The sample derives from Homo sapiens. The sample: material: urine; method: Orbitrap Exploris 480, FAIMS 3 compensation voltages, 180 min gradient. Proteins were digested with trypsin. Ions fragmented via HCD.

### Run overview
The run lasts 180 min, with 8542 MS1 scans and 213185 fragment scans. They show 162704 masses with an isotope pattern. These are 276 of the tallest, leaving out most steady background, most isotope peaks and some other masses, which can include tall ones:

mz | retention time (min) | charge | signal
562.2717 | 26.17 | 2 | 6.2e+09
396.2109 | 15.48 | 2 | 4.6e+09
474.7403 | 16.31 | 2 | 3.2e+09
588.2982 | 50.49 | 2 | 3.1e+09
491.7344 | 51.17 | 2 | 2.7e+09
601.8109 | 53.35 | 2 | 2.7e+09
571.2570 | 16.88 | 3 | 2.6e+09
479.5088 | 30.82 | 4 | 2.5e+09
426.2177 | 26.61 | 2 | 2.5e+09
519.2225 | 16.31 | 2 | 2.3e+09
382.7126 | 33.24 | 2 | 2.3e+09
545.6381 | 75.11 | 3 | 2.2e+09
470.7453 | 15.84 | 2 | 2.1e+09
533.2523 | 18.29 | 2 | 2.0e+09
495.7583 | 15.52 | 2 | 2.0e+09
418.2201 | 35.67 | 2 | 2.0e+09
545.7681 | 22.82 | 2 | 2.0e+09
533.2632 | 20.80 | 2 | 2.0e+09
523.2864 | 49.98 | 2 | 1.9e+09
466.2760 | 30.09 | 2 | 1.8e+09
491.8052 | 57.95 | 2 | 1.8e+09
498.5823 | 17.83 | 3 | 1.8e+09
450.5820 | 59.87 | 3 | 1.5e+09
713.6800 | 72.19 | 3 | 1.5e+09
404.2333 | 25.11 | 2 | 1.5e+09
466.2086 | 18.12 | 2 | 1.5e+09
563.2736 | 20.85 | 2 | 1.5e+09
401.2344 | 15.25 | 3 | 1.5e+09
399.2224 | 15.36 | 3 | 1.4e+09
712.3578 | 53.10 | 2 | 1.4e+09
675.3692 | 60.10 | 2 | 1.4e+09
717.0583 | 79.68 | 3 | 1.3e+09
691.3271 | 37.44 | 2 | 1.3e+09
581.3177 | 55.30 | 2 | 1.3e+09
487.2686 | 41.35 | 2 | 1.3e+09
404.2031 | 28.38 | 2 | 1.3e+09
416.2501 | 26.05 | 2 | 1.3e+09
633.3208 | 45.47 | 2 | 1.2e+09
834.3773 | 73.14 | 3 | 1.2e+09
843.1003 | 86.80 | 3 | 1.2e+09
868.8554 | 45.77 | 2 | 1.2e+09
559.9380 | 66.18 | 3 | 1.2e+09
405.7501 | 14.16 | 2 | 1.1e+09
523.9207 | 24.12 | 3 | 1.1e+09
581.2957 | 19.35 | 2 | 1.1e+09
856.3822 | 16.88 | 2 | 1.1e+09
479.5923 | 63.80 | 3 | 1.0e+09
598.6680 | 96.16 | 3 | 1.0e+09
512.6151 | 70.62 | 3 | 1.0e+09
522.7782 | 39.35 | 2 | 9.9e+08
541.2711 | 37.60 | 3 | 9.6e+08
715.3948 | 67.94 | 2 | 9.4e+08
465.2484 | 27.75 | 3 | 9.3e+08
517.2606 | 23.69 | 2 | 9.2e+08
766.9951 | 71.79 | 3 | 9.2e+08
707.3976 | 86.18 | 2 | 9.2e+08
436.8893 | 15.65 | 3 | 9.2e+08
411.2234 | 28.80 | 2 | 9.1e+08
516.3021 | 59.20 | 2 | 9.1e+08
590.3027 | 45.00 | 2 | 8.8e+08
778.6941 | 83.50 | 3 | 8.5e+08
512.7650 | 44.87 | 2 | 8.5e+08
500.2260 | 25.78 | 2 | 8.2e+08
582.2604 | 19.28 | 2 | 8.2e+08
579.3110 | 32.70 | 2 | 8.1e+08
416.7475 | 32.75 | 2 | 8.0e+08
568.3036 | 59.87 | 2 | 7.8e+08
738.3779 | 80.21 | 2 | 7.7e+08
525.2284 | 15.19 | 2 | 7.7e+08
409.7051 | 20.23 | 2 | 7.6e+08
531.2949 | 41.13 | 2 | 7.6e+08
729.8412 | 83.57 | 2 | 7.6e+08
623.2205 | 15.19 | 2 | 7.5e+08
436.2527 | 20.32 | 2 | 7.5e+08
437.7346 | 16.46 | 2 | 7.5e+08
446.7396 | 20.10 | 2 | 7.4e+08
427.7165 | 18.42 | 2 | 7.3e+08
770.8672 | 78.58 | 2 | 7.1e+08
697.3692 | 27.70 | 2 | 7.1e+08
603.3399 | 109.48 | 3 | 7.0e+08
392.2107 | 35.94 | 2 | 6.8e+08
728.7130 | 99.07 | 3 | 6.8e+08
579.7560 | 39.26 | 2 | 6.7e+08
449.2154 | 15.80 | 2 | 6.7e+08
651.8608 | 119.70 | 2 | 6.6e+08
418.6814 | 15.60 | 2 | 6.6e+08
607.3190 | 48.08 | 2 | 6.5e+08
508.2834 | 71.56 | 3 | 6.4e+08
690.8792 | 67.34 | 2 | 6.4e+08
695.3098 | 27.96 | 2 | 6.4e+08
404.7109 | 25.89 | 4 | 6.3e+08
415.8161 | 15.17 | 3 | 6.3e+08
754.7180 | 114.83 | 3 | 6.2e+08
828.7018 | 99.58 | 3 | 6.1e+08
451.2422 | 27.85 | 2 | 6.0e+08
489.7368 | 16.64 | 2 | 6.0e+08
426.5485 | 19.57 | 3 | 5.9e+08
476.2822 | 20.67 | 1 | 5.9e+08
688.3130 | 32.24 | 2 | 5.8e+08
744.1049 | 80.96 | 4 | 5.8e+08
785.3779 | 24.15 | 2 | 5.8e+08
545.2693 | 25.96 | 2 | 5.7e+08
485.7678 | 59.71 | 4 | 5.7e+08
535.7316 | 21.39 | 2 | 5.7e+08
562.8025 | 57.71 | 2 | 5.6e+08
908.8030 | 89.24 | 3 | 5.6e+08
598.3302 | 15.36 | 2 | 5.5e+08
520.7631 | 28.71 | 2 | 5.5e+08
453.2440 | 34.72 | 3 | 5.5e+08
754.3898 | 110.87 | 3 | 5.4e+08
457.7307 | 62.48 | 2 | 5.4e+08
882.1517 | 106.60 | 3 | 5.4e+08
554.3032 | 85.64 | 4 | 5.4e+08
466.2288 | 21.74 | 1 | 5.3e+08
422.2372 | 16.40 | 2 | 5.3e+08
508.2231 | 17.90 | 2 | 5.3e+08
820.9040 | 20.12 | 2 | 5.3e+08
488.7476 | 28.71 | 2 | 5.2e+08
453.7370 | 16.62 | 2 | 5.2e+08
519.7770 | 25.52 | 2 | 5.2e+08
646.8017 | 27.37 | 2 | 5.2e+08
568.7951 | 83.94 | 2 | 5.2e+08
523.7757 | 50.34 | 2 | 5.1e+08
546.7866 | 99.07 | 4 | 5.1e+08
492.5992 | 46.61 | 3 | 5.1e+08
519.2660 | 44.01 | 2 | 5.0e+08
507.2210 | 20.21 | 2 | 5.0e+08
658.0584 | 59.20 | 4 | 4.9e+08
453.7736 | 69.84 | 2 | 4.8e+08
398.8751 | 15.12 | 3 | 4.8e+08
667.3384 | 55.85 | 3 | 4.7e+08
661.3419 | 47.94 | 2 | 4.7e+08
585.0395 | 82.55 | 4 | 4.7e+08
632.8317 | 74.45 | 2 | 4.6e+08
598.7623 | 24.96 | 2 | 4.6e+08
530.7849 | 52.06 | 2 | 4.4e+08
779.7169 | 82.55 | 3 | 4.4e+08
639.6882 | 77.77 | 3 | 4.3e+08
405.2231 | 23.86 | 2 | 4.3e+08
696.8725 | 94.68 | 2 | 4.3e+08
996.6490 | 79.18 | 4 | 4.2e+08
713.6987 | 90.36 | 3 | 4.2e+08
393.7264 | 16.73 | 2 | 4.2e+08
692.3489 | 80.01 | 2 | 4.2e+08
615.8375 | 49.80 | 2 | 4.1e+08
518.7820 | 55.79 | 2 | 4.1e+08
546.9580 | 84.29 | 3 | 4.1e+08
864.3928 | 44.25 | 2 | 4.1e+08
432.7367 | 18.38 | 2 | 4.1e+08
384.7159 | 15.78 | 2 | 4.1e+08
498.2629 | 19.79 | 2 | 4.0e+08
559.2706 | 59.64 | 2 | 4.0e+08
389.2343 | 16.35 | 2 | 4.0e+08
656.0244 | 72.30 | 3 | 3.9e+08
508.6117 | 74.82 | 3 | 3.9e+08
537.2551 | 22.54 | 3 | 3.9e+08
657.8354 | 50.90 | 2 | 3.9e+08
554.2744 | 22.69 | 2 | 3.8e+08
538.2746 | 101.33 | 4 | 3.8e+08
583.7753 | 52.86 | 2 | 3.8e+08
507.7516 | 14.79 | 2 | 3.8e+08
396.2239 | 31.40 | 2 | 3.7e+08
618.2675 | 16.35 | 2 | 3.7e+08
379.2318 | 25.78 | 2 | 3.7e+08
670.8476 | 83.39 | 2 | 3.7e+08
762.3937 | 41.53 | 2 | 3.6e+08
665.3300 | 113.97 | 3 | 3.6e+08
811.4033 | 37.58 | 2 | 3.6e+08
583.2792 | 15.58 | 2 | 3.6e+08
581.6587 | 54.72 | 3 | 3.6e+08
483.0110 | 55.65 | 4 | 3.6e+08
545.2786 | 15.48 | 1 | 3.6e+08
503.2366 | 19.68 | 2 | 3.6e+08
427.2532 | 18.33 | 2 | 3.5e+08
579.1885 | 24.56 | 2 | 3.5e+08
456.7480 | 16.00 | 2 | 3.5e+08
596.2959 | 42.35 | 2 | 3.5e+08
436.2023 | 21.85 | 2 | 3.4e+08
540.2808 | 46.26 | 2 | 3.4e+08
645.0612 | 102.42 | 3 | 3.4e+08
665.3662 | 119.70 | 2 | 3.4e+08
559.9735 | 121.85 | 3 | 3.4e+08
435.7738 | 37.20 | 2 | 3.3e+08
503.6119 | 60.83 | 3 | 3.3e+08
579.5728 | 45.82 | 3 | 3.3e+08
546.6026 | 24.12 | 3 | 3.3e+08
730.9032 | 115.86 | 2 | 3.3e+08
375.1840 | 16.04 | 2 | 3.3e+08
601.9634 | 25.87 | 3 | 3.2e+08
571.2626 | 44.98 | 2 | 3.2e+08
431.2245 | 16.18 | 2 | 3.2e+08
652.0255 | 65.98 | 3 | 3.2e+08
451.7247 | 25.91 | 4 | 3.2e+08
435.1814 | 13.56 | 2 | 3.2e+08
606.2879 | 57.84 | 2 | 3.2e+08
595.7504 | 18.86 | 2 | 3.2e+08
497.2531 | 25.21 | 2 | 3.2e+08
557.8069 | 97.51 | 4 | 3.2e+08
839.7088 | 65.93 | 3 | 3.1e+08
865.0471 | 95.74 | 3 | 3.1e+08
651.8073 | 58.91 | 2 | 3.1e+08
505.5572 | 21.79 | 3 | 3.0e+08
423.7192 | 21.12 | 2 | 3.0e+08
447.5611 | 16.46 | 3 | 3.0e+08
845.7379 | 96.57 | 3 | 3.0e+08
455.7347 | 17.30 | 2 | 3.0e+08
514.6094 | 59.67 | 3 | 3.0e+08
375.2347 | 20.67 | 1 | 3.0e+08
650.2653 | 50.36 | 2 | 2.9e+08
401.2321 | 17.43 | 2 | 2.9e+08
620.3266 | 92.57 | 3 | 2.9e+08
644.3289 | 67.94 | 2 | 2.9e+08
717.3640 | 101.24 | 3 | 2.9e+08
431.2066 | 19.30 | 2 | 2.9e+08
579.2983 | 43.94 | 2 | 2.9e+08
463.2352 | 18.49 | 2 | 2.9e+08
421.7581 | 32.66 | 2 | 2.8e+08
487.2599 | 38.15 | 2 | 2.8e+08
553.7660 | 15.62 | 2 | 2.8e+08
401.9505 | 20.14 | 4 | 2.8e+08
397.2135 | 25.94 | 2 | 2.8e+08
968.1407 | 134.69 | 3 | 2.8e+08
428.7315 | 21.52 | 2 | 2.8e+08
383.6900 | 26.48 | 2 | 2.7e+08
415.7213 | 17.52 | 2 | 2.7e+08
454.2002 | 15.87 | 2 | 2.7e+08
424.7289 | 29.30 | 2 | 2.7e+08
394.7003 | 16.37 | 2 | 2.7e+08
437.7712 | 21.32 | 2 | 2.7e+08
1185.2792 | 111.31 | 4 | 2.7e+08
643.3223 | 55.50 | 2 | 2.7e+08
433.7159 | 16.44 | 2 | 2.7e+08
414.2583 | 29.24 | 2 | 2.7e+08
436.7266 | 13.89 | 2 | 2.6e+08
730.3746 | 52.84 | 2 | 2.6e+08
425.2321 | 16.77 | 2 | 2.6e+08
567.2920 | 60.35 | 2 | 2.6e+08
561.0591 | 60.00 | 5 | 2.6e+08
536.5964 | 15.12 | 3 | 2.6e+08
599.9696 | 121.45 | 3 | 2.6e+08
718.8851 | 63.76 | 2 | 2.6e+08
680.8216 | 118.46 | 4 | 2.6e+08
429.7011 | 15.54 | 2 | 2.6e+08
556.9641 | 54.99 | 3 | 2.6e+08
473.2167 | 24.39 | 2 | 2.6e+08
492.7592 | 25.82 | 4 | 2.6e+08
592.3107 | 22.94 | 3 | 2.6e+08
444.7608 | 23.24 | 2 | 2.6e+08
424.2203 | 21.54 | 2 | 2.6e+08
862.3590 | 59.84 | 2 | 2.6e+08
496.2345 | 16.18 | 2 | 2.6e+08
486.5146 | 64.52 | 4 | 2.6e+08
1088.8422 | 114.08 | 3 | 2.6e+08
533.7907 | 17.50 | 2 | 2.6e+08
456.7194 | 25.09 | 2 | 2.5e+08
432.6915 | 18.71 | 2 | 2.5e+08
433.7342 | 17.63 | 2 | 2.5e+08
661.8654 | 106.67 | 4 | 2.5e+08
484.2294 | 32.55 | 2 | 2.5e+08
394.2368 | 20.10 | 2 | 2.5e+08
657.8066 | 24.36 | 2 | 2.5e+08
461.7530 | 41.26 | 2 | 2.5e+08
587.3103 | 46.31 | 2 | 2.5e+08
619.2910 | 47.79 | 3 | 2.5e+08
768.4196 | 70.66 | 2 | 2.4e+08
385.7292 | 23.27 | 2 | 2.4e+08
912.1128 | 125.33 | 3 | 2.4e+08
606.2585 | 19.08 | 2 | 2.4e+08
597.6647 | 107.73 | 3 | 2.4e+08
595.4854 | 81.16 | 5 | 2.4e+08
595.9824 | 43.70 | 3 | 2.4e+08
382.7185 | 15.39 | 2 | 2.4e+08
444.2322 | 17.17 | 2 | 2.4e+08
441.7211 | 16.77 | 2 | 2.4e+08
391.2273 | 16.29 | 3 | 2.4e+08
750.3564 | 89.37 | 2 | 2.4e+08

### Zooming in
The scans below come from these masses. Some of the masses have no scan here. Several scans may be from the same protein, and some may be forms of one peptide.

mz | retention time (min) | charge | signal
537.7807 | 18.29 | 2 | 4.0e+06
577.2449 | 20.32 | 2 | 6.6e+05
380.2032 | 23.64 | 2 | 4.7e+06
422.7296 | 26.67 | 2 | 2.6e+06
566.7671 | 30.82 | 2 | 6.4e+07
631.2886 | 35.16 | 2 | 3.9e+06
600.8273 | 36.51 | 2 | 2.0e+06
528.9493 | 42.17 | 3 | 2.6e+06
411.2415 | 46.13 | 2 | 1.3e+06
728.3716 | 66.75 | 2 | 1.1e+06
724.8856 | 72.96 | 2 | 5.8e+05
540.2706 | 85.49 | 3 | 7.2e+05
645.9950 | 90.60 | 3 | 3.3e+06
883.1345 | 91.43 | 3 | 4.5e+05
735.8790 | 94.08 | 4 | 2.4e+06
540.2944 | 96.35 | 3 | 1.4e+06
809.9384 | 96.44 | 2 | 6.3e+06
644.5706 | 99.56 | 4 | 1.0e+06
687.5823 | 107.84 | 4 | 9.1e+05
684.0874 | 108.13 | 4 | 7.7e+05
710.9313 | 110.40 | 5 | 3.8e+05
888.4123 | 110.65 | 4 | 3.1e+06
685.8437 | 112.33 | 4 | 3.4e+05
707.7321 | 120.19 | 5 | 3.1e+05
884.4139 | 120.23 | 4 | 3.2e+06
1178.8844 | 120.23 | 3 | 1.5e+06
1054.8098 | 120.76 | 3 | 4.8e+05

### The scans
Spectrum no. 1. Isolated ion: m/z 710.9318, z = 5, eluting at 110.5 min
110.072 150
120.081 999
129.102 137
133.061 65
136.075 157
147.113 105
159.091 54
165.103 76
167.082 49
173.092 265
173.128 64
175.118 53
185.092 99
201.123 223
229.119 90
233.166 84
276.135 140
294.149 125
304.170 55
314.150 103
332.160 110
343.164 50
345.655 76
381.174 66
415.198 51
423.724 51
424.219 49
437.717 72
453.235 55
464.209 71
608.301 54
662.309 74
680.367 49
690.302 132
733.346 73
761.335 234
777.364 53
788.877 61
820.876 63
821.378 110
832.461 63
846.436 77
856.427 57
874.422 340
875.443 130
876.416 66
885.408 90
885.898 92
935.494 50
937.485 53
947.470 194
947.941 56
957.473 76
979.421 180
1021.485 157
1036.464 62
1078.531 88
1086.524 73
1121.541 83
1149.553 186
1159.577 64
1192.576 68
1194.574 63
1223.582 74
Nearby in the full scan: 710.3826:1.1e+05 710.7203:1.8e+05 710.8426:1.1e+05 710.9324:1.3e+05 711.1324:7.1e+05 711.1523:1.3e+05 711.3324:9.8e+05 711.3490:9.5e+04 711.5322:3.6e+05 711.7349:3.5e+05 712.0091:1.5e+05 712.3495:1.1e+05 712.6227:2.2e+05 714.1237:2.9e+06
Candidates, best first:
1. FRC(cam)PEALFQPSFLGMESC(cam)GIHETTFNSIM(ox)K, probability 99%
Source protein: Actin, cytoplasmic 2 (ACTG1, P63261) (or a close relative)
Assigned peaks:
mz,ion
120.081,imm. F
874.422,b7
761.335,b6
201.123,int SI
1149.553,b9
979.421,y17 2+
1021.485,b8
110.072,imm. H
276.135,int FQ
129.102,y1-H2O
690.302,b5
294.149,y2
821.378,y14 2+ isotope
332.160,int PSF
147.113,y1
314.150,int PSF-H2O
185.092,int PS
885.408,y15 2+
846.436,a7
957.473,y8
345.655,b5 2+
1223.582,y10
662.309,a5
1086.524,y9
733.346,a6
437.717,b7 2+
464.209,b3
381.174,b6 2+
1159.577,y10-CH4SO
173.128,int SI-CO
820.876,y14 2+
788.877,b13-NH3 2+
856.427,y7
608.301,y5
777.364,y13 2+
167.082,int PS-H2O

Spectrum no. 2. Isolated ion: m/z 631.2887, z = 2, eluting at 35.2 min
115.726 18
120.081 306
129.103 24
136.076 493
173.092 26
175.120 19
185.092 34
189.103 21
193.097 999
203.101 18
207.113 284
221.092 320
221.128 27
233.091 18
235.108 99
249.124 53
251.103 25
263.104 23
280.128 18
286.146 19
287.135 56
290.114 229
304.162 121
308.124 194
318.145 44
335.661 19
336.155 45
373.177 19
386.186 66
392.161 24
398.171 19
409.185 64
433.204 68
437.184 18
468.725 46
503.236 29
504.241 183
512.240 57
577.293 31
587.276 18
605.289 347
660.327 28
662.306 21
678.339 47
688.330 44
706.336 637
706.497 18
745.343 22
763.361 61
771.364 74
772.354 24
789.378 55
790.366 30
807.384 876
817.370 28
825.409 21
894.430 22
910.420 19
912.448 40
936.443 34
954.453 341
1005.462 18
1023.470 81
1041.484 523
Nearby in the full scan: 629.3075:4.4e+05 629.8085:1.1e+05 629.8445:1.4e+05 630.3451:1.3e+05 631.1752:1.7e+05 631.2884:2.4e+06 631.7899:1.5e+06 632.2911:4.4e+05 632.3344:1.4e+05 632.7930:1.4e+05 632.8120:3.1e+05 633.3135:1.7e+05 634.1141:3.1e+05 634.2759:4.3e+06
Candidates, best first:
1. GYSFTTTAERE, probability 99%
Source protein: Actin, cytoplasmic 2 (ACTG1, P63261) (or a close relative)
Assigned peaks:
mz,ion
193.097,a2
807.384,y7
706.336,y6
1041.484,y9
136.076,imm. Y
605.289,y5
954.453,y8
221.092,b2
120.081,imm. F
207.113,int SF-CO
290.114,b3-H2O
308.124,b3
504.241,y4
304.162,y2
235.108,int SF
1023.470,y9-H2O
433.204,y3
512.240,y9-H2O 2+
287.135,y2-NH3
789.378,y7-H2O
249.124,int FT
468.725,y8-H2O 2+
336.155,int SFT
688.330,y6-H2O
318.145,int SFT-H2O
936.443,y8-H2O
185.092,int TT-H2O
221.128,int FT-CO
173.092,int TA
251.103,int YS
398.171,int YSF
203.101,int TT
437.184,b4-H2O
587.276,y5-H2O
233.091,int YS-H2O
280.128,a3

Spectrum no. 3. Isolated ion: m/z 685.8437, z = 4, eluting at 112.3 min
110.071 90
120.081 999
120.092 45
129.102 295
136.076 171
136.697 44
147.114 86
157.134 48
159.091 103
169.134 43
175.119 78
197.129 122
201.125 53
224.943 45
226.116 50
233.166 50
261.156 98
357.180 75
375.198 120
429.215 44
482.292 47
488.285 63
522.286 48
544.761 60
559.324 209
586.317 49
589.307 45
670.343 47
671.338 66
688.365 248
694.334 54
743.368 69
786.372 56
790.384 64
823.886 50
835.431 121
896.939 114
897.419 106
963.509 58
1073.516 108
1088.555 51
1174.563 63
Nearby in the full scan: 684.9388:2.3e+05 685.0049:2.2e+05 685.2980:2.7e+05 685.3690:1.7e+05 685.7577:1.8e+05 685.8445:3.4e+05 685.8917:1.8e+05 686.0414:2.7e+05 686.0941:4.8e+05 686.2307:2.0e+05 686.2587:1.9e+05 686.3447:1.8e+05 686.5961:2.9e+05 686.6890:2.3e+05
Candidates, best first:
1. EGFLKGEDGEM(ox)VKLENLFEALNNK, probability 90%
Source protein: Caspase-14 (CASP14, P31944), a common contaminant
Assigned peaks:
mz,ion
120.081,imm. F
129.102,y1-H2O
688.365,y6
559.324,y5
835.431,y7
375.198,y3
896.939,b16 2+
261.156,y2
147.114,y1
357.180,int LEN
743.368,b7-H2O
671.338,y6-NH3
488.285,y4
1174.563,y10-NH3
429.215,b4-H2O

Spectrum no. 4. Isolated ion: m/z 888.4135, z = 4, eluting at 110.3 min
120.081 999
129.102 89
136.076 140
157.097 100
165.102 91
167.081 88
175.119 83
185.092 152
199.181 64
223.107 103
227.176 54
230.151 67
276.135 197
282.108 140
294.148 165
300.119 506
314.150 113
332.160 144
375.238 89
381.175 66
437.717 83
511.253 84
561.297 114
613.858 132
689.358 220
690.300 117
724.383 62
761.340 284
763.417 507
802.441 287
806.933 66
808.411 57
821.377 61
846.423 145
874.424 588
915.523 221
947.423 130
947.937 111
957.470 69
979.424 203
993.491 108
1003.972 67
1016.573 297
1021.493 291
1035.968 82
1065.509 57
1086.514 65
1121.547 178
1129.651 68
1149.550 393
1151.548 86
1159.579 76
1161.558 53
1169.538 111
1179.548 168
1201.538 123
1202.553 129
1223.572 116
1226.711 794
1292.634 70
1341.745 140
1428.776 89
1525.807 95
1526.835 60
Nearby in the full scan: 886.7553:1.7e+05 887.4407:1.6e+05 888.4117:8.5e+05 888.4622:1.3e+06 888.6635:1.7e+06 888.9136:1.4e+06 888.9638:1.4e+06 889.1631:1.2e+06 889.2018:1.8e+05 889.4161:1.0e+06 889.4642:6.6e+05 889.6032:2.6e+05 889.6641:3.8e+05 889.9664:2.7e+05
The same neutral mass as scan 1, at another charge and at about the same time. The peaks in common include scan 1's b7 2+, b8, b9, y2, y8, y9, y10 and y17 2+.
Candidates, best first:
1. FRC(cam)PEALFQPSFLGMESC(cam)GIHETTFNSIM(ox)K, probability 90%
Source protein: Actin, cytoplasmic 2 (ACTG1, P63261) (or a close relative)
Assigned peaks:
mz,ion
120.081,imm. F
874.424,b7
1149.550,b9
1021.493,b8
761.340,b6
979.424,y17 2+
276.135,y2-H2O
294.148,y2
846.423,a7
332.160,int PSF
947.423,y17-CH4SO 2+
1201.538,y21 2+
690.300,b5
1223.572,y10
314.150,int PSF-H2O
1169.538,y21-CH4SO 2+
993.491,a8
129.102,y1-H2O
511.253,b8 2+
437.717,b7 2+
1035.968,y18 2+
1159.579,y10-CH4SO
957.470,y8
1003.972,y18-CH4SO 2+
230.151,y2-CH4SO
381.175,b6 2+
1086.514,y9

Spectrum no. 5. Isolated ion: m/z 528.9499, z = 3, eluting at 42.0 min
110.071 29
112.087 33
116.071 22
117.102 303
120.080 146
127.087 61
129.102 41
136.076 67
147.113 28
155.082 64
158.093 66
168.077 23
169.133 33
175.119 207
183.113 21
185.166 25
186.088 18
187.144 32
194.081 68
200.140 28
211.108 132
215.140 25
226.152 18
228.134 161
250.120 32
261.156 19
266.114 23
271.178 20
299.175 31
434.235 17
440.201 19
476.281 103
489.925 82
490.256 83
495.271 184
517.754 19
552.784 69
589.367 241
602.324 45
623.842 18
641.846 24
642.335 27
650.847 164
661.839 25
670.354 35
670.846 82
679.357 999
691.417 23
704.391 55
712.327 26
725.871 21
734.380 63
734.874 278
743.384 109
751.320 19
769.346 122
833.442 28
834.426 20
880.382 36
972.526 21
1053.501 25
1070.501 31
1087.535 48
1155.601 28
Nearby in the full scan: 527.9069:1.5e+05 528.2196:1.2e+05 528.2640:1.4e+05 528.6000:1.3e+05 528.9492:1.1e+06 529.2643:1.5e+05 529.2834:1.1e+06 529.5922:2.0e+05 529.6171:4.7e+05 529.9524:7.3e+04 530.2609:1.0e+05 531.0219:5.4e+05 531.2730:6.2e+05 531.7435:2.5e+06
Candidates, best first:
1. VQGPVDREDLSTLR, probability 99%
Source protein: Protocadherin-1 (PCDH1, Q08174)
Assigned peaks:
mz,ion
679.357,y12 2+
734.874,y13-NH3 2+
589.367,y5
175.119,y1
495.271,y8 2+
650.847,y11 2+
228.134,b2
211.108,b2-NH3
743.384,y13 2+
476.281,y4
670.846,y12-NH3 2+
552.784,y9 2+
158.093,y1-NH3
155.082,int GP
127.087,int GP-CO
704.391,y6
1087.535,y9-NH3
602.324,y10 2+
670.354,y12-H2O 2+
112.087,imm. R-NH3
187.144,int TL-CO
200.140,a2
833.442,y7
642.335,y11-NH3 2+
712.327,int PVDRED
215.140,int TL
641.846,y11-H2O 2+
271.178,y2-NH3
186.088,int QG
434.235,y11 3+

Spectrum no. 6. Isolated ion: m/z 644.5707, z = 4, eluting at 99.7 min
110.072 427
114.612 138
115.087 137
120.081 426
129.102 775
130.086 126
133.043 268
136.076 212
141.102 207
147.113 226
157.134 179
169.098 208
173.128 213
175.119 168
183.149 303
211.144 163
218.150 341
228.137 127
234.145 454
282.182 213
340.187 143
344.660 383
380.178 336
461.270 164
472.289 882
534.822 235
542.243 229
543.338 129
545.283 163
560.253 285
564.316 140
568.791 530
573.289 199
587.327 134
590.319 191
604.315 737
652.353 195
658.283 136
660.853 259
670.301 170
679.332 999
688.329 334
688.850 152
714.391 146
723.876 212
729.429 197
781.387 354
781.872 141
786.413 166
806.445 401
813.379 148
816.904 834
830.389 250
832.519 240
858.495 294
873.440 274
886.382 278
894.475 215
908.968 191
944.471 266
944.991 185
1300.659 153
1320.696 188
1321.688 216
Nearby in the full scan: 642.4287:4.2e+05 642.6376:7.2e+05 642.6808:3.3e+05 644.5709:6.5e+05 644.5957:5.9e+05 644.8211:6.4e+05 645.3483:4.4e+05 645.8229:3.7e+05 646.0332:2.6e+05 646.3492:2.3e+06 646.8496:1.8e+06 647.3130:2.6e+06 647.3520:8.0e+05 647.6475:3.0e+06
Candidates, best first:
1. QC(cam)ASLQAAIADAEQRGEMALKDAK, probability 90%
Source protein: Keratin, type II cytoskeletal 6C (KRT6C, P48668) (or a close relative), a common contaminant
Assigned peaks:
mz,ion
816.904,y15 2+
129.102,y1-H2O
781.387,y14 2+
218.150,y2
560.253,b5
873.440,y16 2+
133.043,imm. C(cam)
944.471,y18 2+
830.389,b8
542.243,b5-H2O
147.113,y1
723.876,y13 2+
908.968,y17 2+
670.301,b6-H2O
461.270,y4
130.086,y1-NH3

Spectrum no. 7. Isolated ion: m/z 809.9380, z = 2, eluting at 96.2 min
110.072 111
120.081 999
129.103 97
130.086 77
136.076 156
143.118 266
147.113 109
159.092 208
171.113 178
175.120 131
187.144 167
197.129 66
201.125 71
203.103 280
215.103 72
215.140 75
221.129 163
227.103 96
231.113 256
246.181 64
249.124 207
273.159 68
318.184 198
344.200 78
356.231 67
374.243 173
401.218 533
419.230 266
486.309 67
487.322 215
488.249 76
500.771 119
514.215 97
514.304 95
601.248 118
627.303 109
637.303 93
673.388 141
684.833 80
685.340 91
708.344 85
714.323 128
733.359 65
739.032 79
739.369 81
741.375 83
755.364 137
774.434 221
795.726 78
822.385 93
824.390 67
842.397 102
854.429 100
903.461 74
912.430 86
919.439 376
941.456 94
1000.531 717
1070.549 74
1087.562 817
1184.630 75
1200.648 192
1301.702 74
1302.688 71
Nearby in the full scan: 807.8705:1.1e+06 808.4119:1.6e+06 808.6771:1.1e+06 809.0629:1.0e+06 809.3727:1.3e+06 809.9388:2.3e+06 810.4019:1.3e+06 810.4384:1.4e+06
Candidates, best first:
1. GLFTISPETGEIQVK, probability 99%
Source protein: Protocadherin-1 (PCDH1, Q08174)
Assigned peaks:
mz,ion
120.081,imm. F
1087.562,y10
1000.531,y9
401.218,b4-H2O
419.230,b4
143.118,a2
231.113,int FT-H2O
774.434,y7
487.322,y4
249.124,int FT
318.184,b3
1200.648,y11
171.113,b2
374.243,y3
187.144,int TI-CO
221.129,int FT-CO
673.388,y6
500.771,y9 2+
627.303,int PETGEI
147.113,y1
129.103,y1-H2O
514.215,int PETGE
227.103,int PE
514.304,b5-H2O
130.086,y1-NH3
215.140,int TI
1070.549,y10-NH3
1301.702,y12
201.125,int IS
356.231,y3-H2O
197.129,int TI-H2O
246.181,y2

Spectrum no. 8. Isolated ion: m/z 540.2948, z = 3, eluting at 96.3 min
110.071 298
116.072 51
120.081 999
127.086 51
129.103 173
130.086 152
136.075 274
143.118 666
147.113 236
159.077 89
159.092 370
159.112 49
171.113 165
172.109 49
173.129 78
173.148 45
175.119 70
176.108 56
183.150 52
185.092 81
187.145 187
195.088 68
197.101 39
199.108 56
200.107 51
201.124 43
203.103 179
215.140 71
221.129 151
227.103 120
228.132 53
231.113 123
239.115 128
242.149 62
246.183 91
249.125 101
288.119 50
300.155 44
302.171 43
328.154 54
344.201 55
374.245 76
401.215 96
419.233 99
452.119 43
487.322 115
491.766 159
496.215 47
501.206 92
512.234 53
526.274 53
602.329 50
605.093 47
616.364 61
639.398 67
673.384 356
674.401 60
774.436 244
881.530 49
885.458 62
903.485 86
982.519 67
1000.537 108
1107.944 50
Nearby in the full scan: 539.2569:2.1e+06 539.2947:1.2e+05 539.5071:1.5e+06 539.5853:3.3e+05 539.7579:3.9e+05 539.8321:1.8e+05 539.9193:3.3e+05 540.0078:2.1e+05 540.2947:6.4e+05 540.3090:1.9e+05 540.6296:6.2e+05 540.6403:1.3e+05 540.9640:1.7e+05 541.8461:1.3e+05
The same neutral mass as scan 7, in a different charge state and at about the same time. The peaks in common include scan 7's b4, y1, y2, y3, y4, y6, y7 and y9.
Candidates, best first:
1. GLFTISPETGEIQVK, probability 99%
Source protein: Protocadherin-1 (PCDH1, Q08174)
Assigned peaks:
mz,ion
120.081,imm. F
143.118,a2
673.384,y6
774.436,y7
147.113,y1
187.145,int TI-CO
129.103,y1-H2O
171.113,b2
491.766,y9-H2O 2+
130.086,y1-NH3
221.129,int FT-CO
231.113,int FT-H2O
227.103,int PE
487.322,y4
1000.537,y9
249.125,int FT
419.233,b4
401.215,b4-H2O
246.183,y2
159.077,int TG
903.485,y8
185.092,int SP
173.129,int IS-CO
374.245,y3
215.140,int TI
982.519,y9-H2O
885.458,y8-H2O
242.149,int IQ
616.364,y5
199.108,int PE-CO
228.132,int QV
288.119,int ETG
300.155,int GEI
201.124,int IS
302.171,int TIS

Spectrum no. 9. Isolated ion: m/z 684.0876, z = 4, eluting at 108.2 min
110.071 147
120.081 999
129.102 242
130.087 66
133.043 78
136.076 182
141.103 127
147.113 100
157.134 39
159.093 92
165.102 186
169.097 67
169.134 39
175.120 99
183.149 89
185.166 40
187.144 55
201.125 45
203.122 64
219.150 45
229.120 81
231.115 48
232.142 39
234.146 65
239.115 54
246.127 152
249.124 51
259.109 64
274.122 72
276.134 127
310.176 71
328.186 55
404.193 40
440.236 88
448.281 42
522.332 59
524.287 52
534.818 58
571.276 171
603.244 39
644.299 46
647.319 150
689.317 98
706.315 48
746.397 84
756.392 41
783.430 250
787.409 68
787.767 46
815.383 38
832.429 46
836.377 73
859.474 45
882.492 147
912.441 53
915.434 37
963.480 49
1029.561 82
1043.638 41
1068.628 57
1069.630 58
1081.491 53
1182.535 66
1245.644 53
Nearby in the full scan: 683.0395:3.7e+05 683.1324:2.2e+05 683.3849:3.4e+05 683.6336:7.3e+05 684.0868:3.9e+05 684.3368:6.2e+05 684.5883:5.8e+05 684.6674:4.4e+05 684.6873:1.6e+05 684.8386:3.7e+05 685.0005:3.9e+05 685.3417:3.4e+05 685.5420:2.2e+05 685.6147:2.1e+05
Candidates, best first:
1. FQQAIDSREDPVSC(cam)AFVVLMAHGR, probability 90%
Source protein: Caspase-14 (CASP14, P31944), a common contaminant
Assigned peaks:
mz,ion
120.081,imm. F
783.430,y7
571.276,y5
647.319,y23 4+
882.492,y8
110.071,imm. H
276.134,b2
175.120,y1
440.236,y4
1029.561,y9
133.043,imm. C(cam)
259.109,b2-NH3
963.480,y17-H2O 2+
644.299,b11 2+
404.193,b3
232.142,y2

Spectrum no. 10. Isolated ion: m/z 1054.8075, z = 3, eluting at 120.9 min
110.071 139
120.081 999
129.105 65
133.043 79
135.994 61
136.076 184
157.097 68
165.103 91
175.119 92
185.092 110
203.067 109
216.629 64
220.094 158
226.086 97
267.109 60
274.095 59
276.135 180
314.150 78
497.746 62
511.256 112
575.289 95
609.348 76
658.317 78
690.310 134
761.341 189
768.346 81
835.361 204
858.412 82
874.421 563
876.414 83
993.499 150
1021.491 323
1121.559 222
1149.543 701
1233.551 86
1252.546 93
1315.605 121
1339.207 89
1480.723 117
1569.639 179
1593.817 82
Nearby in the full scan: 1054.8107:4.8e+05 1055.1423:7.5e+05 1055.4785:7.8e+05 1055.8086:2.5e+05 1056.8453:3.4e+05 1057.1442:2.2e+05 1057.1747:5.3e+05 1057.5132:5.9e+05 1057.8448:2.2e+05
Against scan 1, this peptide measures about 388.22 Da lighter. Shared peaks include that scan's b5, b6, b7, b8 and b9. Shifted by that mass: scan 1's y10 to 835.361 (y7 here).
Candidates, best first:
1. FRC(cam)PEALFQPSFLGMESC(cam)GIHETTFNS, probability 90%
Source protein: Actin, cytoplasmic 2 (ACTG1, P63261) (or a close relative)
Assigned peaks:
mz,ion
120.081,imm. F
1149.543,b9
874.421,b7
1021.491,b8
1121.559,a9
835.361,y7
761.341,b6
276.135,int FQ
1569.639,y14
220.094,y2
993.499,a8
110.071,imm. H
690.310,b5
1315.605,b11-H2O
1480.723,b12
511.256,b8 2+
185.092,int PS
203.067,y2-NH3
575.289,b9 2+
1252.546,y11
1593.817,b13
133.043,imm. C(cam)
658.317,b11-H2O 2+
157.097,int PS-CO
267.109,int HE

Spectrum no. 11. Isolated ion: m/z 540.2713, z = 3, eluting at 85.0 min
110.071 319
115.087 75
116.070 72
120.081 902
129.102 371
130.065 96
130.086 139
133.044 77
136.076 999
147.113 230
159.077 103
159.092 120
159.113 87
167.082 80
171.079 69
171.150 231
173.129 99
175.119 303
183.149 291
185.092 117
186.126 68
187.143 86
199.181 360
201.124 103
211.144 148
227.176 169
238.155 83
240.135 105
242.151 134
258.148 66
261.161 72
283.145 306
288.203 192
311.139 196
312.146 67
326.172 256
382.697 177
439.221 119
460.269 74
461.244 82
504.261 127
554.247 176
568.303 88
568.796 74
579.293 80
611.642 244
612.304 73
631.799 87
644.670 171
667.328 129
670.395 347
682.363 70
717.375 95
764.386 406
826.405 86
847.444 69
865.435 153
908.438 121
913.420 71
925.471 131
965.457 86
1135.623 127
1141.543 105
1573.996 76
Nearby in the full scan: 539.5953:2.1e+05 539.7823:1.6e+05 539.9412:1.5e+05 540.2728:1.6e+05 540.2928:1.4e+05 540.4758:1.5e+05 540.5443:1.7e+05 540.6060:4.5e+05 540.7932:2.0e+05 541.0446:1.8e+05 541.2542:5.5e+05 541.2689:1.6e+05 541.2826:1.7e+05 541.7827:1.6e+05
Candidates, best first:
1. YFLQTTTPLDYEK, probability 99%
Source protein: Protocadherin-1 (PCDH1, Q08174)
Assigned peaks:
mz,ion
136.076,imm. Y
120.081,imm. F
764.386,y6
129.102,y1-H2O
283.145,a2
326.172,int PLD
147.113,y1
311.139,b2
382.697,y6 2+
554.247,y4
865.435,y7
130.086,y1-NH3
667.328,y5
439.221,y3
258.148,y2-H2O

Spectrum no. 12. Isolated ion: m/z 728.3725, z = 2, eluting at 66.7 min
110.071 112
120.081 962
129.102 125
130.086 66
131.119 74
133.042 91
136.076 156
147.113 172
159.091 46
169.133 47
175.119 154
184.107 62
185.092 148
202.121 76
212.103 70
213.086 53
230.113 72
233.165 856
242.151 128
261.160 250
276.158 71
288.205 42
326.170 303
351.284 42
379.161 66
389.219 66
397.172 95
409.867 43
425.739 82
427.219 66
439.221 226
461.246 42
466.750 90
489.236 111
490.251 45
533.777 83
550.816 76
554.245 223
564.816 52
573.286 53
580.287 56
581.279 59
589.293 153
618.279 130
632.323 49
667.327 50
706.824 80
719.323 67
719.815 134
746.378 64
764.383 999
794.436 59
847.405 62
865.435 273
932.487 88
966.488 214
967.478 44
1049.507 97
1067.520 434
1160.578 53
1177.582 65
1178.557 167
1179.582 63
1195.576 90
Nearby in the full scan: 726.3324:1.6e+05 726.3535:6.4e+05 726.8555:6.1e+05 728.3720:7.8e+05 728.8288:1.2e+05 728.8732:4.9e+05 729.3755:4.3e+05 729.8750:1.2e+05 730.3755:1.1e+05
Compared with scan 11, the neutral mass is about 163.06 Da lighter. The peaks in common include that scan's y1, y3, y4, y5, y6 and y7.
Candidates, best first:
1. FLQTTTPLDYEK, probability 99%
Source protein: Protocadherin-1 (PCDH1, Q08174)
Assigned peaks:
mz,ion
764.383,y6
120.081,imm. F
233.165,a2
1067.520,y9
326.170,int PLD
865.435,y7
261.160,b2
439.221,y3
554.245,y4
966.488,y8
147.113,y1
1178.557,y10-NH3
136.076,imm. Y
589.293,y10-H2O 2+
618.279,int PLDYE
242.151,int LQ
129.102,y1-H2O
489.236,int PLDY
1049.507,y9-H2O
1195.576,y10
202.121,int QT-CO
230.113,int QT
276.158,y2
212.103,int QT-H2O
427.219,int TPLD
130.086,y1-NH3
389.219,b3
1177.582,y10-H2O
746.378,y6-H2O
847.405,y7-H2O
667.327,y5

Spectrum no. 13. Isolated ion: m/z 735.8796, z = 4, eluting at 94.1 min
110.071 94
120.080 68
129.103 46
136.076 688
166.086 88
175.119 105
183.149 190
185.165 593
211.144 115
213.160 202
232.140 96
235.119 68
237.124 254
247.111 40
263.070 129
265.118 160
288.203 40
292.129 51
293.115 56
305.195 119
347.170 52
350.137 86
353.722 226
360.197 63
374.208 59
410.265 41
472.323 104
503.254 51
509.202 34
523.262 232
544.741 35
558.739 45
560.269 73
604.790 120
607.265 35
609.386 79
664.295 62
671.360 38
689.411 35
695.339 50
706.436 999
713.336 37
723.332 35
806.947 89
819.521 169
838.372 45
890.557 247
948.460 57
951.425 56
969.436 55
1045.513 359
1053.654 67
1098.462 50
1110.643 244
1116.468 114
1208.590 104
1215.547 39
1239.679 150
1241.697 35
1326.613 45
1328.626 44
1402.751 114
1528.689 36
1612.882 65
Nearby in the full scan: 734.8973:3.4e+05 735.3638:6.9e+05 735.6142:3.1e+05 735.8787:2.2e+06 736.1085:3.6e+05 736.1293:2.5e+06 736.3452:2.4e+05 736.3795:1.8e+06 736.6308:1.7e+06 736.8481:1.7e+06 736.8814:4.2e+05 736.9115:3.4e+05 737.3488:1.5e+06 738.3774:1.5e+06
Candidates, best first:
1. IVM(ox)DSGDGVTHTVPIYEGYALPHAILR, probability 99%
Source protein: Actin, cytoplasmic 2 (ACTG1, P63261) (or a close relative)
Assigned peaks:
mz,ion
706.436,y6
136.076,imm. Y
185.165,a2
890.557,y8
1110.643,y10
353.722,y6 2+
213.160,b2
183.149,int PI-CO
819.521,y7
265.118,int YE-CO
1239.679,y11
263.070,int M(ox)D
305.195,y5 2+
211.144,int PI
1402.751,y12
175.119,y1
472.323,y4
110.071,imm. H
806.947,y14 2+
350.137,int YEG
609.386,y5
560.269,int PIYEG
235.119,int PH
1612.882,y14
360.197,b3
374.208,int PIY
293.115,int YE
503.254,int PIYE
292.129,int GYA
1328.626,b13
410.265,y7 2+
288.203,y2
247.111,int VM(ox)
713.336,b14 2+
689.411,y6-NH3
723.332,int PIYEGY

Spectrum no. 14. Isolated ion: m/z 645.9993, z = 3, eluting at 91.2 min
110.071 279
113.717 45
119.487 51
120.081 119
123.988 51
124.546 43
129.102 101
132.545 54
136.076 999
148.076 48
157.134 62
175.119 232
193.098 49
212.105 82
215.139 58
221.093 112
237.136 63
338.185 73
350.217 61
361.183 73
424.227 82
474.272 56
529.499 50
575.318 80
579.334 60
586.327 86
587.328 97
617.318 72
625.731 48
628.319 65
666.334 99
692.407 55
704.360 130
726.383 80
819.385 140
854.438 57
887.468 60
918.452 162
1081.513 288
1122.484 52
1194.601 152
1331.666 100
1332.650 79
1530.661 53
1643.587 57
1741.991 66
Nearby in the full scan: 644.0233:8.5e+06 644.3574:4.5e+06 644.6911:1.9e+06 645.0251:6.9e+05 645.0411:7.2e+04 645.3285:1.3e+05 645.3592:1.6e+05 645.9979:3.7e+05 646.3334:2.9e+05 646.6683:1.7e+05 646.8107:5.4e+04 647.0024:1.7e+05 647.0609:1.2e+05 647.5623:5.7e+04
Candidates, best first:
1. YGTALVHLYVN(deam)ETLAN(deam)R, probability 99%
Source protein: Protocadherin-1 (PCDH1, Q08174)
Assigned peaks:
mz,ion
136.076,imm. Y
1081.513,y9
110.071,imm. H
175.119,y1
918.452,y8
1194.601,y10
819.385,y7
704.360,y6
221.093,b2
1331.666,y11
666.334,y11 2+
587.328,b6-H2O
575.318,y5
361.183,y3
237.136,int VH
350.217,int LVH
215.139,int TL
474.272,y4
193.098,a2

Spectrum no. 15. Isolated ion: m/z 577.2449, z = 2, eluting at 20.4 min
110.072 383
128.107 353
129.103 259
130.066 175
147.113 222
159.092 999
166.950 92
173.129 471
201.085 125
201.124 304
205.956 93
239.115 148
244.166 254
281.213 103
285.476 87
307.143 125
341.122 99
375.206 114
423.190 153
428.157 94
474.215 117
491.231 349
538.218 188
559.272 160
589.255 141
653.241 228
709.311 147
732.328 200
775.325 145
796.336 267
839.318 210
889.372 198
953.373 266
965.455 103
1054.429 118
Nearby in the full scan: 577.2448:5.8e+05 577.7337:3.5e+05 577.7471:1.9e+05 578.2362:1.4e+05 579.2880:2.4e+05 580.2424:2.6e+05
Candidates, best first:
1. VTNWDDM(ox)EK, probability 99%
Source protein: Actin, cytoplasmic 2 (ACTG1, P63261) (or a close relative)
Assigned peaks:
mz,ion
159.092,imm. W
173.129,a2
201.124,b2
953.373,y7
129.103,y1-H2O
653.241,y5
147.113,y1
839.318,y6
889.372,y7-CH4SO
538.218,y4
423.190,y3
775.325,y6-CH4SO
1054.429,y8

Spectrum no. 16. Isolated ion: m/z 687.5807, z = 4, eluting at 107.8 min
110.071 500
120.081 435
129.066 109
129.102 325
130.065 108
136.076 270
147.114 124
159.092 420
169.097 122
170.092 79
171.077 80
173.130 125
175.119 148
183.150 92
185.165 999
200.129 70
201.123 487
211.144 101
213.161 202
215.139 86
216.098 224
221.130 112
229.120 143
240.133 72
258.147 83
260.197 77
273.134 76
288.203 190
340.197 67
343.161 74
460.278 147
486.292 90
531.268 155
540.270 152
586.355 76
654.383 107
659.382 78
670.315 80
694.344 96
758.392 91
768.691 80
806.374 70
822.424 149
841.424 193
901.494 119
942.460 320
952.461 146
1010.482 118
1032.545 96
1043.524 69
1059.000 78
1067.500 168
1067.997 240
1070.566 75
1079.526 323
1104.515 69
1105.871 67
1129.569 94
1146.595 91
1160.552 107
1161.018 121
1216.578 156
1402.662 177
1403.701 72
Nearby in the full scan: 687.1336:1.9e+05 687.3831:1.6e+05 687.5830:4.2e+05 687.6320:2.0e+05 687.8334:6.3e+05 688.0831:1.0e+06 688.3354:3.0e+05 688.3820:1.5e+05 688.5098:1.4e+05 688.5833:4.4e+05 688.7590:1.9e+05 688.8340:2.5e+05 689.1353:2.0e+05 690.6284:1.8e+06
Candidates, best first:
1. IVTNWDDMEKIWHHTFYNELR, probability 99%
Source protein: Actin, cytoplasmic 2 (ACTG1, P63261) (or a close relative)
Assigned peaks:
mz,ion
185.165,a2
110.071,imm. H
201.123,int VT
120.081,imm. F
159.092,imm. W
1079.526,y8
942.460,y7
136.076,imm. Y
1067.997,y16 2+ isotope
216.098,int TN
213.161,b2
841.424,y6
288.203,y2
1402.662,y10
1067.500,y16 2+
1216.578,y9
531.268,y8-H2O 2+
540.270,y8 2+
822.424,y12 2+
175.119,y1
952.461,y14 2+
173.130,int VT-CO
1160.552,y17 2+
694.344,y5
758.392,y11 2+
258.147,int EK
1059.000,y16-NH3 2+
240.133,int EK-H2O

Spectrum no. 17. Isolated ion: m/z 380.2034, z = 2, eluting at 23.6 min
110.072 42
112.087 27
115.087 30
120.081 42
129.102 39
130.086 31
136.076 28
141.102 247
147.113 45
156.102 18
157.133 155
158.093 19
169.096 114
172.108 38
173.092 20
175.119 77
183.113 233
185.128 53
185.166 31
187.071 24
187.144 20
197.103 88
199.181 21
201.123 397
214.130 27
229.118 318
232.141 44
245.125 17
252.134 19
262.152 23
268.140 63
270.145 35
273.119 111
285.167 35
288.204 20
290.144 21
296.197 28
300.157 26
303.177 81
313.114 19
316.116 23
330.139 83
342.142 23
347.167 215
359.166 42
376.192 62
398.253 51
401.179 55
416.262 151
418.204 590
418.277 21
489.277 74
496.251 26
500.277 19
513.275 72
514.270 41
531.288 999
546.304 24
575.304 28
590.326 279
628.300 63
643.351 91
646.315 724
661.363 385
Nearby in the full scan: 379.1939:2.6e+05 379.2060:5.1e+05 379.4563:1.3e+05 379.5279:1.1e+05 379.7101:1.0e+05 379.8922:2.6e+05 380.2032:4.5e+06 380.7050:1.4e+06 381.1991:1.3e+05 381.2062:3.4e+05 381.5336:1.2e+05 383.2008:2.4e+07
Candidates, best first:
1. LDLAGRD, probability 95%
Source protein: Actin, cytoplasmic 2 (ACTG1, P63261) (or a close relative)
Assigned peaks:
mz,ion
531.288,y5
646.315,y6
418.204,y4
201.123,a2
229.118,b2
347.167,y3
157.133,int LA-CO
273.119,y2-NH3
330.139,y3-NH3
513.275,y5-H2O
628.300,y6-H2O
401.179,y4-NH3
185.128,int LA
398.253,int LAGR
285.167,int AGR
112.087,imm. R-NH3
214.130,int GR
300.157,int DLA
290.144,y2

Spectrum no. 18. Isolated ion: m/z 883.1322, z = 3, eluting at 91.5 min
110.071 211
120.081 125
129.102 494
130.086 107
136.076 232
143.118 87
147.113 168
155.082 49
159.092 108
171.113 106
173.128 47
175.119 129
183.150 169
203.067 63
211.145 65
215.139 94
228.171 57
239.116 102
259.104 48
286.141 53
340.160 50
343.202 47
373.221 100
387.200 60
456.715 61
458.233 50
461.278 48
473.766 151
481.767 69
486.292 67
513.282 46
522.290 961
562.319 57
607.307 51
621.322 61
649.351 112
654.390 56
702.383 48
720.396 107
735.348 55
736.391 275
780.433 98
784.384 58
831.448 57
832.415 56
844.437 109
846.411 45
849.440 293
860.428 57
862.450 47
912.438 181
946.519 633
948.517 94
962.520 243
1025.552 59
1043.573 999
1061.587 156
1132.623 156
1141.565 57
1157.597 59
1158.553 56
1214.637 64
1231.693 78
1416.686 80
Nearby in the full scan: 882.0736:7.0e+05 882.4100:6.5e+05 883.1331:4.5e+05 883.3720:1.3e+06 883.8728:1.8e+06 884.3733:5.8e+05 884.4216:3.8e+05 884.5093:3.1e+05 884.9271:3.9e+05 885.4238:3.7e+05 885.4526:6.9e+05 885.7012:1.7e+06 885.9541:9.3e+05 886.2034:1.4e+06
Candidates, best first:
1. VKDYTIEIVAVDSGNPPLSSTNSLK, probability 99%
Source protein: Protocadherin-1 (PCDH1, Q08174)
Assigned peaks:
mz,ion
1043.573,y10
522.290,y10 2+
946.519,y9
129.102,y1-H2O
849.440,b7
736.391,y7
962.520,b8
136.076,imm. Y
147.113,y1
1132.623,b10
1061.587,b9
473.766,y9 2+
649.351,y6
720.396,b6
130.086,y1-NH3
171.113,int VA
215.139,int TI
143.118,int VA-CO
1416.686,y14
1231.693,b11
481.767,b8 2+
211.145,b2-NH3
1214.637,y12
203.067,int DS
1025.552,y10-H2O
831.448,y8-H2O
228.171,b2
562.319,y5
832.415,b7-NH3
286.141,int AVD
607.307,b5
461.278,y4
702.383,b6-H2O
259.104,int SGN
343.202,b3
513.282,y10-H2O 2+

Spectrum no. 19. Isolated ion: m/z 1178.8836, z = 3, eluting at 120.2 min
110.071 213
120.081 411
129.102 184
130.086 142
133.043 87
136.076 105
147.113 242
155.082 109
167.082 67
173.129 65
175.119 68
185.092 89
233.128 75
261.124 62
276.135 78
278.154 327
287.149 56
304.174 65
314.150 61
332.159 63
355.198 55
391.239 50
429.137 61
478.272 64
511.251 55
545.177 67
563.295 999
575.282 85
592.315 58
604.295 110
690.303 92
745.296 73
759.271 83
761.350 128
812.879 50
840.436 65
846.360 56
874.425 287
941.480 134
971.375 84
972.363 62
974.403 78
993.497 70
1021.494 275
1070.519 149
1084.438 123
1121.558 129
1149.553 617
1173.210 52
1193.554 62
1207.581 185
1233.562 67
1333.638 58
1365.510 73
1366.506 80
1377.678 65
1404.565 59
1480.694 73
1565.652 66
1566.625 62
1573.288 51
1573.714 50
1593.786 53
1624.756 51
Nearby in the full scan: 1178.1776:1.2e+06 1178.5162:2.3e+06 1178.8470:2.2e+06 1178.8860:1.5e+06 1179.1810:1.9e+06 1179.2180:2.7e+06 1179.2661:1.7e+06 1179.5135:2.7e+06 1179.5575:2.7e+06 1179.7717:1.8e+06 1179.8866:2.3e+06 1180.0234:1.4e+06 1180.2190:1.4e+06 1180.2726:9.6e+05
Relative to scan 1, this peptide measures about 15.99 Da lighter. Shared peaks include that scan's b5, b6, b7, b8, b9 and y1. Moved by the same mass: scan 1's y2 to 278.154, y5 to 592.315, y7 to 840.436, y8 to 941.480, y9 to 1070.519.
Candidates, best first:
1. FRC(cam)PEALFQPSFLGMESC(cam)GIHETTFNSIMK, probability 99%
Source protein: Actin, cytoplasmic 2 (ACTG1, P63261) (or a close relative)
Assigned peaks:
mz,ion
1149.553,b9
120.081,imm. F
278.154,y2
874.425,b7
1021.494,b8
147.113,y1
110.071,imm. H
1207.581,y10
129.102,y1-H2O
1070.519,y9
130.086,y1-NH3
941.480,y8
1121.558,a9
761.350,b6
604.295,y10 2+
690.303,b5
185.092,int PS
133.043,imm. C(cam)
575.282,b9 2+
276.135,int FQ
1480.694,b12
993.497,a8
167.082,int PS-H2O
304.174,b2
1377.678,y12
840.436,y7
478.272,y4
332.159,int PSF
261.124,y2-NH3
1193.554,y21 2+
314.150,int PSF-H2O
1333.638,b11
592.315,y5
287.149,b2-NH3
511.251,b8 2+
1593.786,b13
1173.210,parent-NH3 3+
1624.756,y14
812.879,y14 2+
391.239,y3

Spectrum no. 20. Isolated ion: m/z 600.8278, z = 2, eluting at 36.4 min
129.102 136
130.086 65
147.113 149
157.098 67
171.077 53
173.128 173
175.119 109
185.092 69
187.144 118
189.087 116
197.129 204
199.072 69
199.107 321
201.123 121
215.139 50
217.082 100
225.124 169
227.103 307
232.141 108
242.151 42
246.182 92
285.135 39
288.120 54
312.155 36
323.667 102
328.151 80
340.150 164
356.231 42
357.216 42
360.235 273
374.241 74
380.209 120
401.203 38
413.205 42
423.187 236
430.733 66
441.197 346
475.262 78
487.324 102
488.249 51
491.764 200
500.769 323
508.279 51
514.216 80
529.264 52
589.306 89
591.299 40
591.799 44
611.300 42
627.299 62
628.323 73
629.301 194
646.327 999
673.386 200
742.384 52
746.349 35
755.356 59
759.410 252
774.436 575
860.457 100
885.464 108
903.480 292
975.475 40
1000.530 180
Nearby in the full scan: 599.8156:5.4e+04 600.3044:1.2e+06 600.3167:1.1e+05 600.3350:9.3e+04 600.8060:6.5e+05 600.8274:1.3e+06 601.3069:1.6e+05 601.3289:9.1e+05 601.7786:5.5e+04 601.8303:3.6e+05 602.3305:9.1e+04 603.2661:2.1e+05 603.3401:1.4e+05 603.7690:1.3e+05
Against scan 7, the neutral mass is about 418.22 Da lighter. Shared peaks include scan 7's y1, y2, y3, y4, y6, y7, y9 and y9 2+.
Candidates, best first:
1. ISPETGEIQVK, probability 99%
Source protein: Protocadherin-1 (PCDH1, Q08174)
Assigned peaks:
mz,ion
774.436,y7
500.769,y9 2+
903.480,y8
491.764,y9-H2O 2+
673.386,y6
1000.530,y9
173.128,a2
147.113,y1
129.102,y1-H2O
201.123,b2
885.464,y8-H2O
487.324,y4
246.182,y2
514.216,int PETGE
328.151,int PET
374.241,y3
130.086,y1-NH3
627.299,int PETGEI
288.120,int ETG
356.231,y3-H2O
357.216,y3-NH3
401.203,int TGEI

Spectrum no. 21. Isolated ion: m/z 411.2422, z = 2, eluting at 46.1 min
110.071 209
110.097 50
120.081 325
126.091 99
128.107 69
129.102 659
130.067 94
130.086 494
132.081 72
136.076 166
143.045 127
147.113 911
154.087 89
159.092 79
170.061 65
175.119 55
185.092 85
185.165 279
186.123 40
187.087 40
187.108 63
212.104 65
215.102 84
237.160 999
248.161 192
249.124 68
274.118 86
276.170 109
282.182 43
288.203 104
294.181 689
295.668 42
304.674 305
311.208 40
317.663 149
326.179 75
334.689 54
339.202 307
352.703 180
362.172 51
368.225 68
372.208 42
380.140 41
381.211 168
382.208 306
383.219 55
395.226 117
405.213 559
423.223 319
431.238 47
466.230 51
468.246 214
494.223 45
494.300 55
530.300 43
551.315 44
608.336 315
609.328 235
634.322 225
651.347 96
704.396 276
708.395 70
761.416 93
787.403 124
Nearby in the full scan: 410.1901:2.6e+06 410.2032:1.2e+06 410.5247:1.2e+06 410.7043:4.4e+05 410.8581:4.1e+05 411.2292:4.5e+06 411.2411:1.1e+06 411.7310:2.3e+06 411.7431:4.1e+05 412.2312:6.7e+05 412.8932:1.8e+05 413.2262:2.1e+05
Candidates, best first:
1. LVDVFTK, probability 98%
Source protein: Caspase-14 (CASP14, P31944), a common contaminant
Assigned peaks:
mz,ion
147.113,y1
129.102,y1-H2O
130.086,y1-NH3
120.081,imm. F
185.165,a2
609.328,y5
248.161,y2
395.226,y3
708.395,y6
494.300,y4
362.172,int DVF

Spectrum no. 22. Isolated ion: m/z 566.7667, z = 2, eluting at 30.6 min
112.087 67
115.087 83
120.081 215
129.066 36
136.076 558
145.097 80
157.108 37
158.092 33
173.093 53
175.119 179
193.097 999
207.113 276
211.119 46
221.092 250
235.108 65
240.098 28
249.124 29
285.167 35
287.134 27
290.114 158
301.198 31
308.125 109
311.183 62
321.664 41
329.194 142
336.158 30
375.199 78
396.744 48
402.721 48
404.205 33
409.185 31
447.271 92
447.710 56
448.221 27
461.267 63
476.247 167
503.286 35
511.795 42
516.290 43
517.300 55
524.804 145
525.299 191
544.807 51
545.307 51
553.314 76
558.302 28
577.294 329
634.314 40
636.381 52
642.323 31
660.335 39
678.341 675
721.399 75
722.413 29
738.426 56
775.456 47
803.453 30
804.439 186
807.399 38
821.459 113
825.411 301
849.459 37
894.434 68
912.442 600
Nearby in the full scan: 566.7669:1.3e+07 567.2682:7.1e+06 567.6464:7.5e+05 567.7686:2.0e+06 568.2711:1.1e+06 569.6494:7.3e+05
Compared with scan 2, the neutral mass is about 129.04 Da lighter. The peaks in common include scan 2's b2 and b3. Shifted by that mass: scan 2's y2 to 175.119 (y1 here), y4 to 375.199 (y3 here), y5 to 476.247 (y4 here), y6 to 577.294 (y5 here), y7 to 678.341 (y6 here).
Candidates, best first:
1. GYSFTTTAER, probability 99%
Source protein: Actin, cytoplasmic 2 (ACTG1, P63261) (or a close relative)
Assigned peaks:
mz,ion
193.097,a2
678.341,y6
912.442,y8
136.076,imm. Y
577.294,y5
825.411,y7
207.113,int SF-CO
221.092,b2
120.081,imm. F
175.119,y1
476.247,y4
290.114,b3-H2O
308.125,b3
145.097,int TA-CO
375.199,y3
894.434,y8-H2O
112.087,imm. R-NH3
235.108,int SF
173.093,int TA
660.335,y6-H2O
807.399,y7-H2O
157.108,y1-H2O
404.205,y7-H2O 2+
158.092,y1-NH3
336.158,int SFT
249.124,int FT
287.134,y2-NH3

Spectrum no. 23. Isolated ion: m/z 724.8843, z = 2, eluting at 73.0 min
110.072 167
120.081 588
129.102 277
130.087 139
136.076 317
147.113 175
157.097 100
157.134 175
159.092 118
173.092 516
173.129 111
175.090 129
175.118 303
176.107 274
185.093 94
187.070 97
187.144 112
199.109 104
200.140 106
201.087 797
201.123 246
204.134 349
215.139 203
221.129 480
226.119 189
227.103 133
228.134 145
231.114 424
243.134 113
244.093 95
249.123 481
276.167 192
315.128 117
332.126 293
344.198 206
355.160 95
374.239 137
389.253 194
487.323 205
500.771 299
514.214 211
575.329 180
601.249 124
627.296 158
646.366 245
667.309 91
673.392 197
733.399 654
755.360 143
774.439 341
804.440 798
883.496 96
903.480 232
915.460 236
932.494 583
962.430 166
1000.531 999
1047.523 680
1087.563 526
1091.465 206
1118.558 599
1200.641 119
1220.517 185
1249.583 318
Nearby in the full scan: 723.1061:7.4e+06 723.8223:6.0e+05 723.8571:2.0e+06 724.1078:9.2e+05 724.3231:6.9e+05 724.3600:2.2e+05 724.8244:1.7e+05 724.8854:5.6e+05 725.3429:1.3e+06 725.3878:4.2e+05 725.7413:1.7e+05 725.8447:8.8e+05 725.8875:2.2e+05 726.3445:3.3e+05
Relative to scan 7, the neutral mass is about 170.11 Da lighter. Recurring here: scan 7's y3, y4, y6, y7, y9, y9 2+, y10 and y11. Shifted by that mass: scan 7's b4 to 249.123 (b2 here).
Candidates, best first:
1. FTISPETGEIQVK, probability 99%
Source protein: Protocadherin-1 (PCDH1, Q08174)
Assigned peaks:
mz,ion
1000.531,y9
120.081,imm. F
1087.563,y10
249.123,b2
221.129,a2
231.114,b2-H2O
774.439,y7
500.771,y9 2+
129.102,y1-H2O
903.480,y8
514.214,int PETGE
344.198,b3-H2O
487.323,y4
673.392,y6
147.113,y1
627.296,int PETGEI
130.087,y1-NH3
374.239,y3
1200.641,y11

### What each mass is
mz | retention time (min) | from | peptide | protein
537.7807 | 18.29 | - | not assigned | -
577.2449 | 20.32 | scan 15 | VTNWDDM(ox)EK | ACTG1 (or a close relative)
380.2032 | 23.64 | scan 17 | LDLAGRD | ACTG1 (or a close relative)
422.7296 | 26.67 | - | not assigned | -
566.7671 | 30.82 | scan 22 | GYSFTTTAER | ACTG1 (or a close relative)
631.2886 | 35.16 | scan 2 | GYSFTTTAERE | ACTG1 (or a close relative)
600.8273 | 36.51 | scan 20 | ISPETGEIQVK | PCDH1
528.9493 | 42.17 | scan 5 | VQGPVDREDLSTLR | PCDH1
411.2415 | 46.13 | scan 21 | LVDVFTK | CASP14, a contaminant
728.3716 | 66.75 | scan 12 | FLQTTTPLDYEK | PCDH1
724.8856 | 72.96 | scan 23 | FTISPETGEIQVK | PCDH1
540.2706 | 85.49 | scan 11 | YFLQTTTPLDYEK | PCDH1
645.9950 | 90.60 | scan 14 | YGTALVHLYVN(deam)ETLAN(deam)R | PCDH1
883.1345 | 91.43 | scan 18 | VKDYTIEIVAVDSGNPPLSSTNSLK | PCDH1
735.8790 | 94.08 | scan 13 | IVM(ox)DSGDGVTHTVPIYEGYALPHAILR | ACTG1 (or a close relative)
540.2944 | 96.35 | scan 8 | GLFTISPETGEIQVK | PCDH1
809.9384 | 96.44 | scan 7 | GLFTISPETGEIQVK | PCDH1
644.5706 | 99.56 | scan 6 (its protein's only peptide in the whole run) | QC(cam)ASLQAAIADAEQRGEMALKDAK | KRT6C (or a close relative), a contaminant (rests on one peptide)
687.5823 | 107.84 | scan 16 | IVTNWDDMEKIWHHTFYNELR | ACTG1 (or a close relative)
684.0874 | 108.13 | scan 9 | FQQAIDSREDPVSC(cam)AFVVLMAHGR | CASP14, a contaminant
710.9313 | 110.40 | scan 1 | FRC(cam)PEALFQPSFLGMESC(cam)GIHETTFNSIM(ox)K | ACTG1 (or a close relative)
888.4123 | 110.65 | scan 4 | FRC(cam)PEALFQPSFLGMESC(cam)GIHETTFNSIM(ox)K | ACTG1 (or a close relative)
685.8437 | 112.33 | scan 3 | EGFLKGEDGEM(ox)VKLENLFEALNNK | CASP14, a contaminant
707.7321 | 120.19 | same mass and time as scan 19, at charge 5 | FRC(cam)PEALFQPSFLGMESC(cam)GIHETTFNSIMK | ACTG1 (or a close relative)
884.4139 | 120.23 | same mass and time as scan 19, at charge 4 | FRC(cam)PEALFQPSFLGMESC(cam)GIHETTFNSIMK | ACTG1 (or a close relative)
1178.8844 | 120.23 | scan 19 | FRC(cam)PEALFQPSFLGMESC(cam)GIHETTFNSIMK | ACTG1 (or a close relative)
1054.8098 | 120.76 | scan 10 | FRC(cam)PEALFQPSFLGMESC(cam)GIHETTFNS | ACTG1 (or a close relative)

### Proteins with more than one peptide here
- Scans 1, 2, 4, 10, 13, 15, 16, 17, 19 and 22: 8 peptides of Actin, cytoplasmic 2 (ACTG1, P63261). These scans cover residues 75-95, 151-184, 197-207 and 255-284 of its 375 residues. Each could also come from a close relative.
- Scans 3, 9 and 21: 3 peptides of Caspase-14 (CASP14, P31944), a common contaminant. These scans cover residues 68-115 and 191-197 of its 242 residues.
- Scans 5, 7, 8, 11, 12, 14, 18, 20 and 23: 8 peptides of Protocadherin-1 (PCDH1, Q08174). These scans cover residues 341-354, 456-493, 553-567 and 803-819 of its 1060 residues.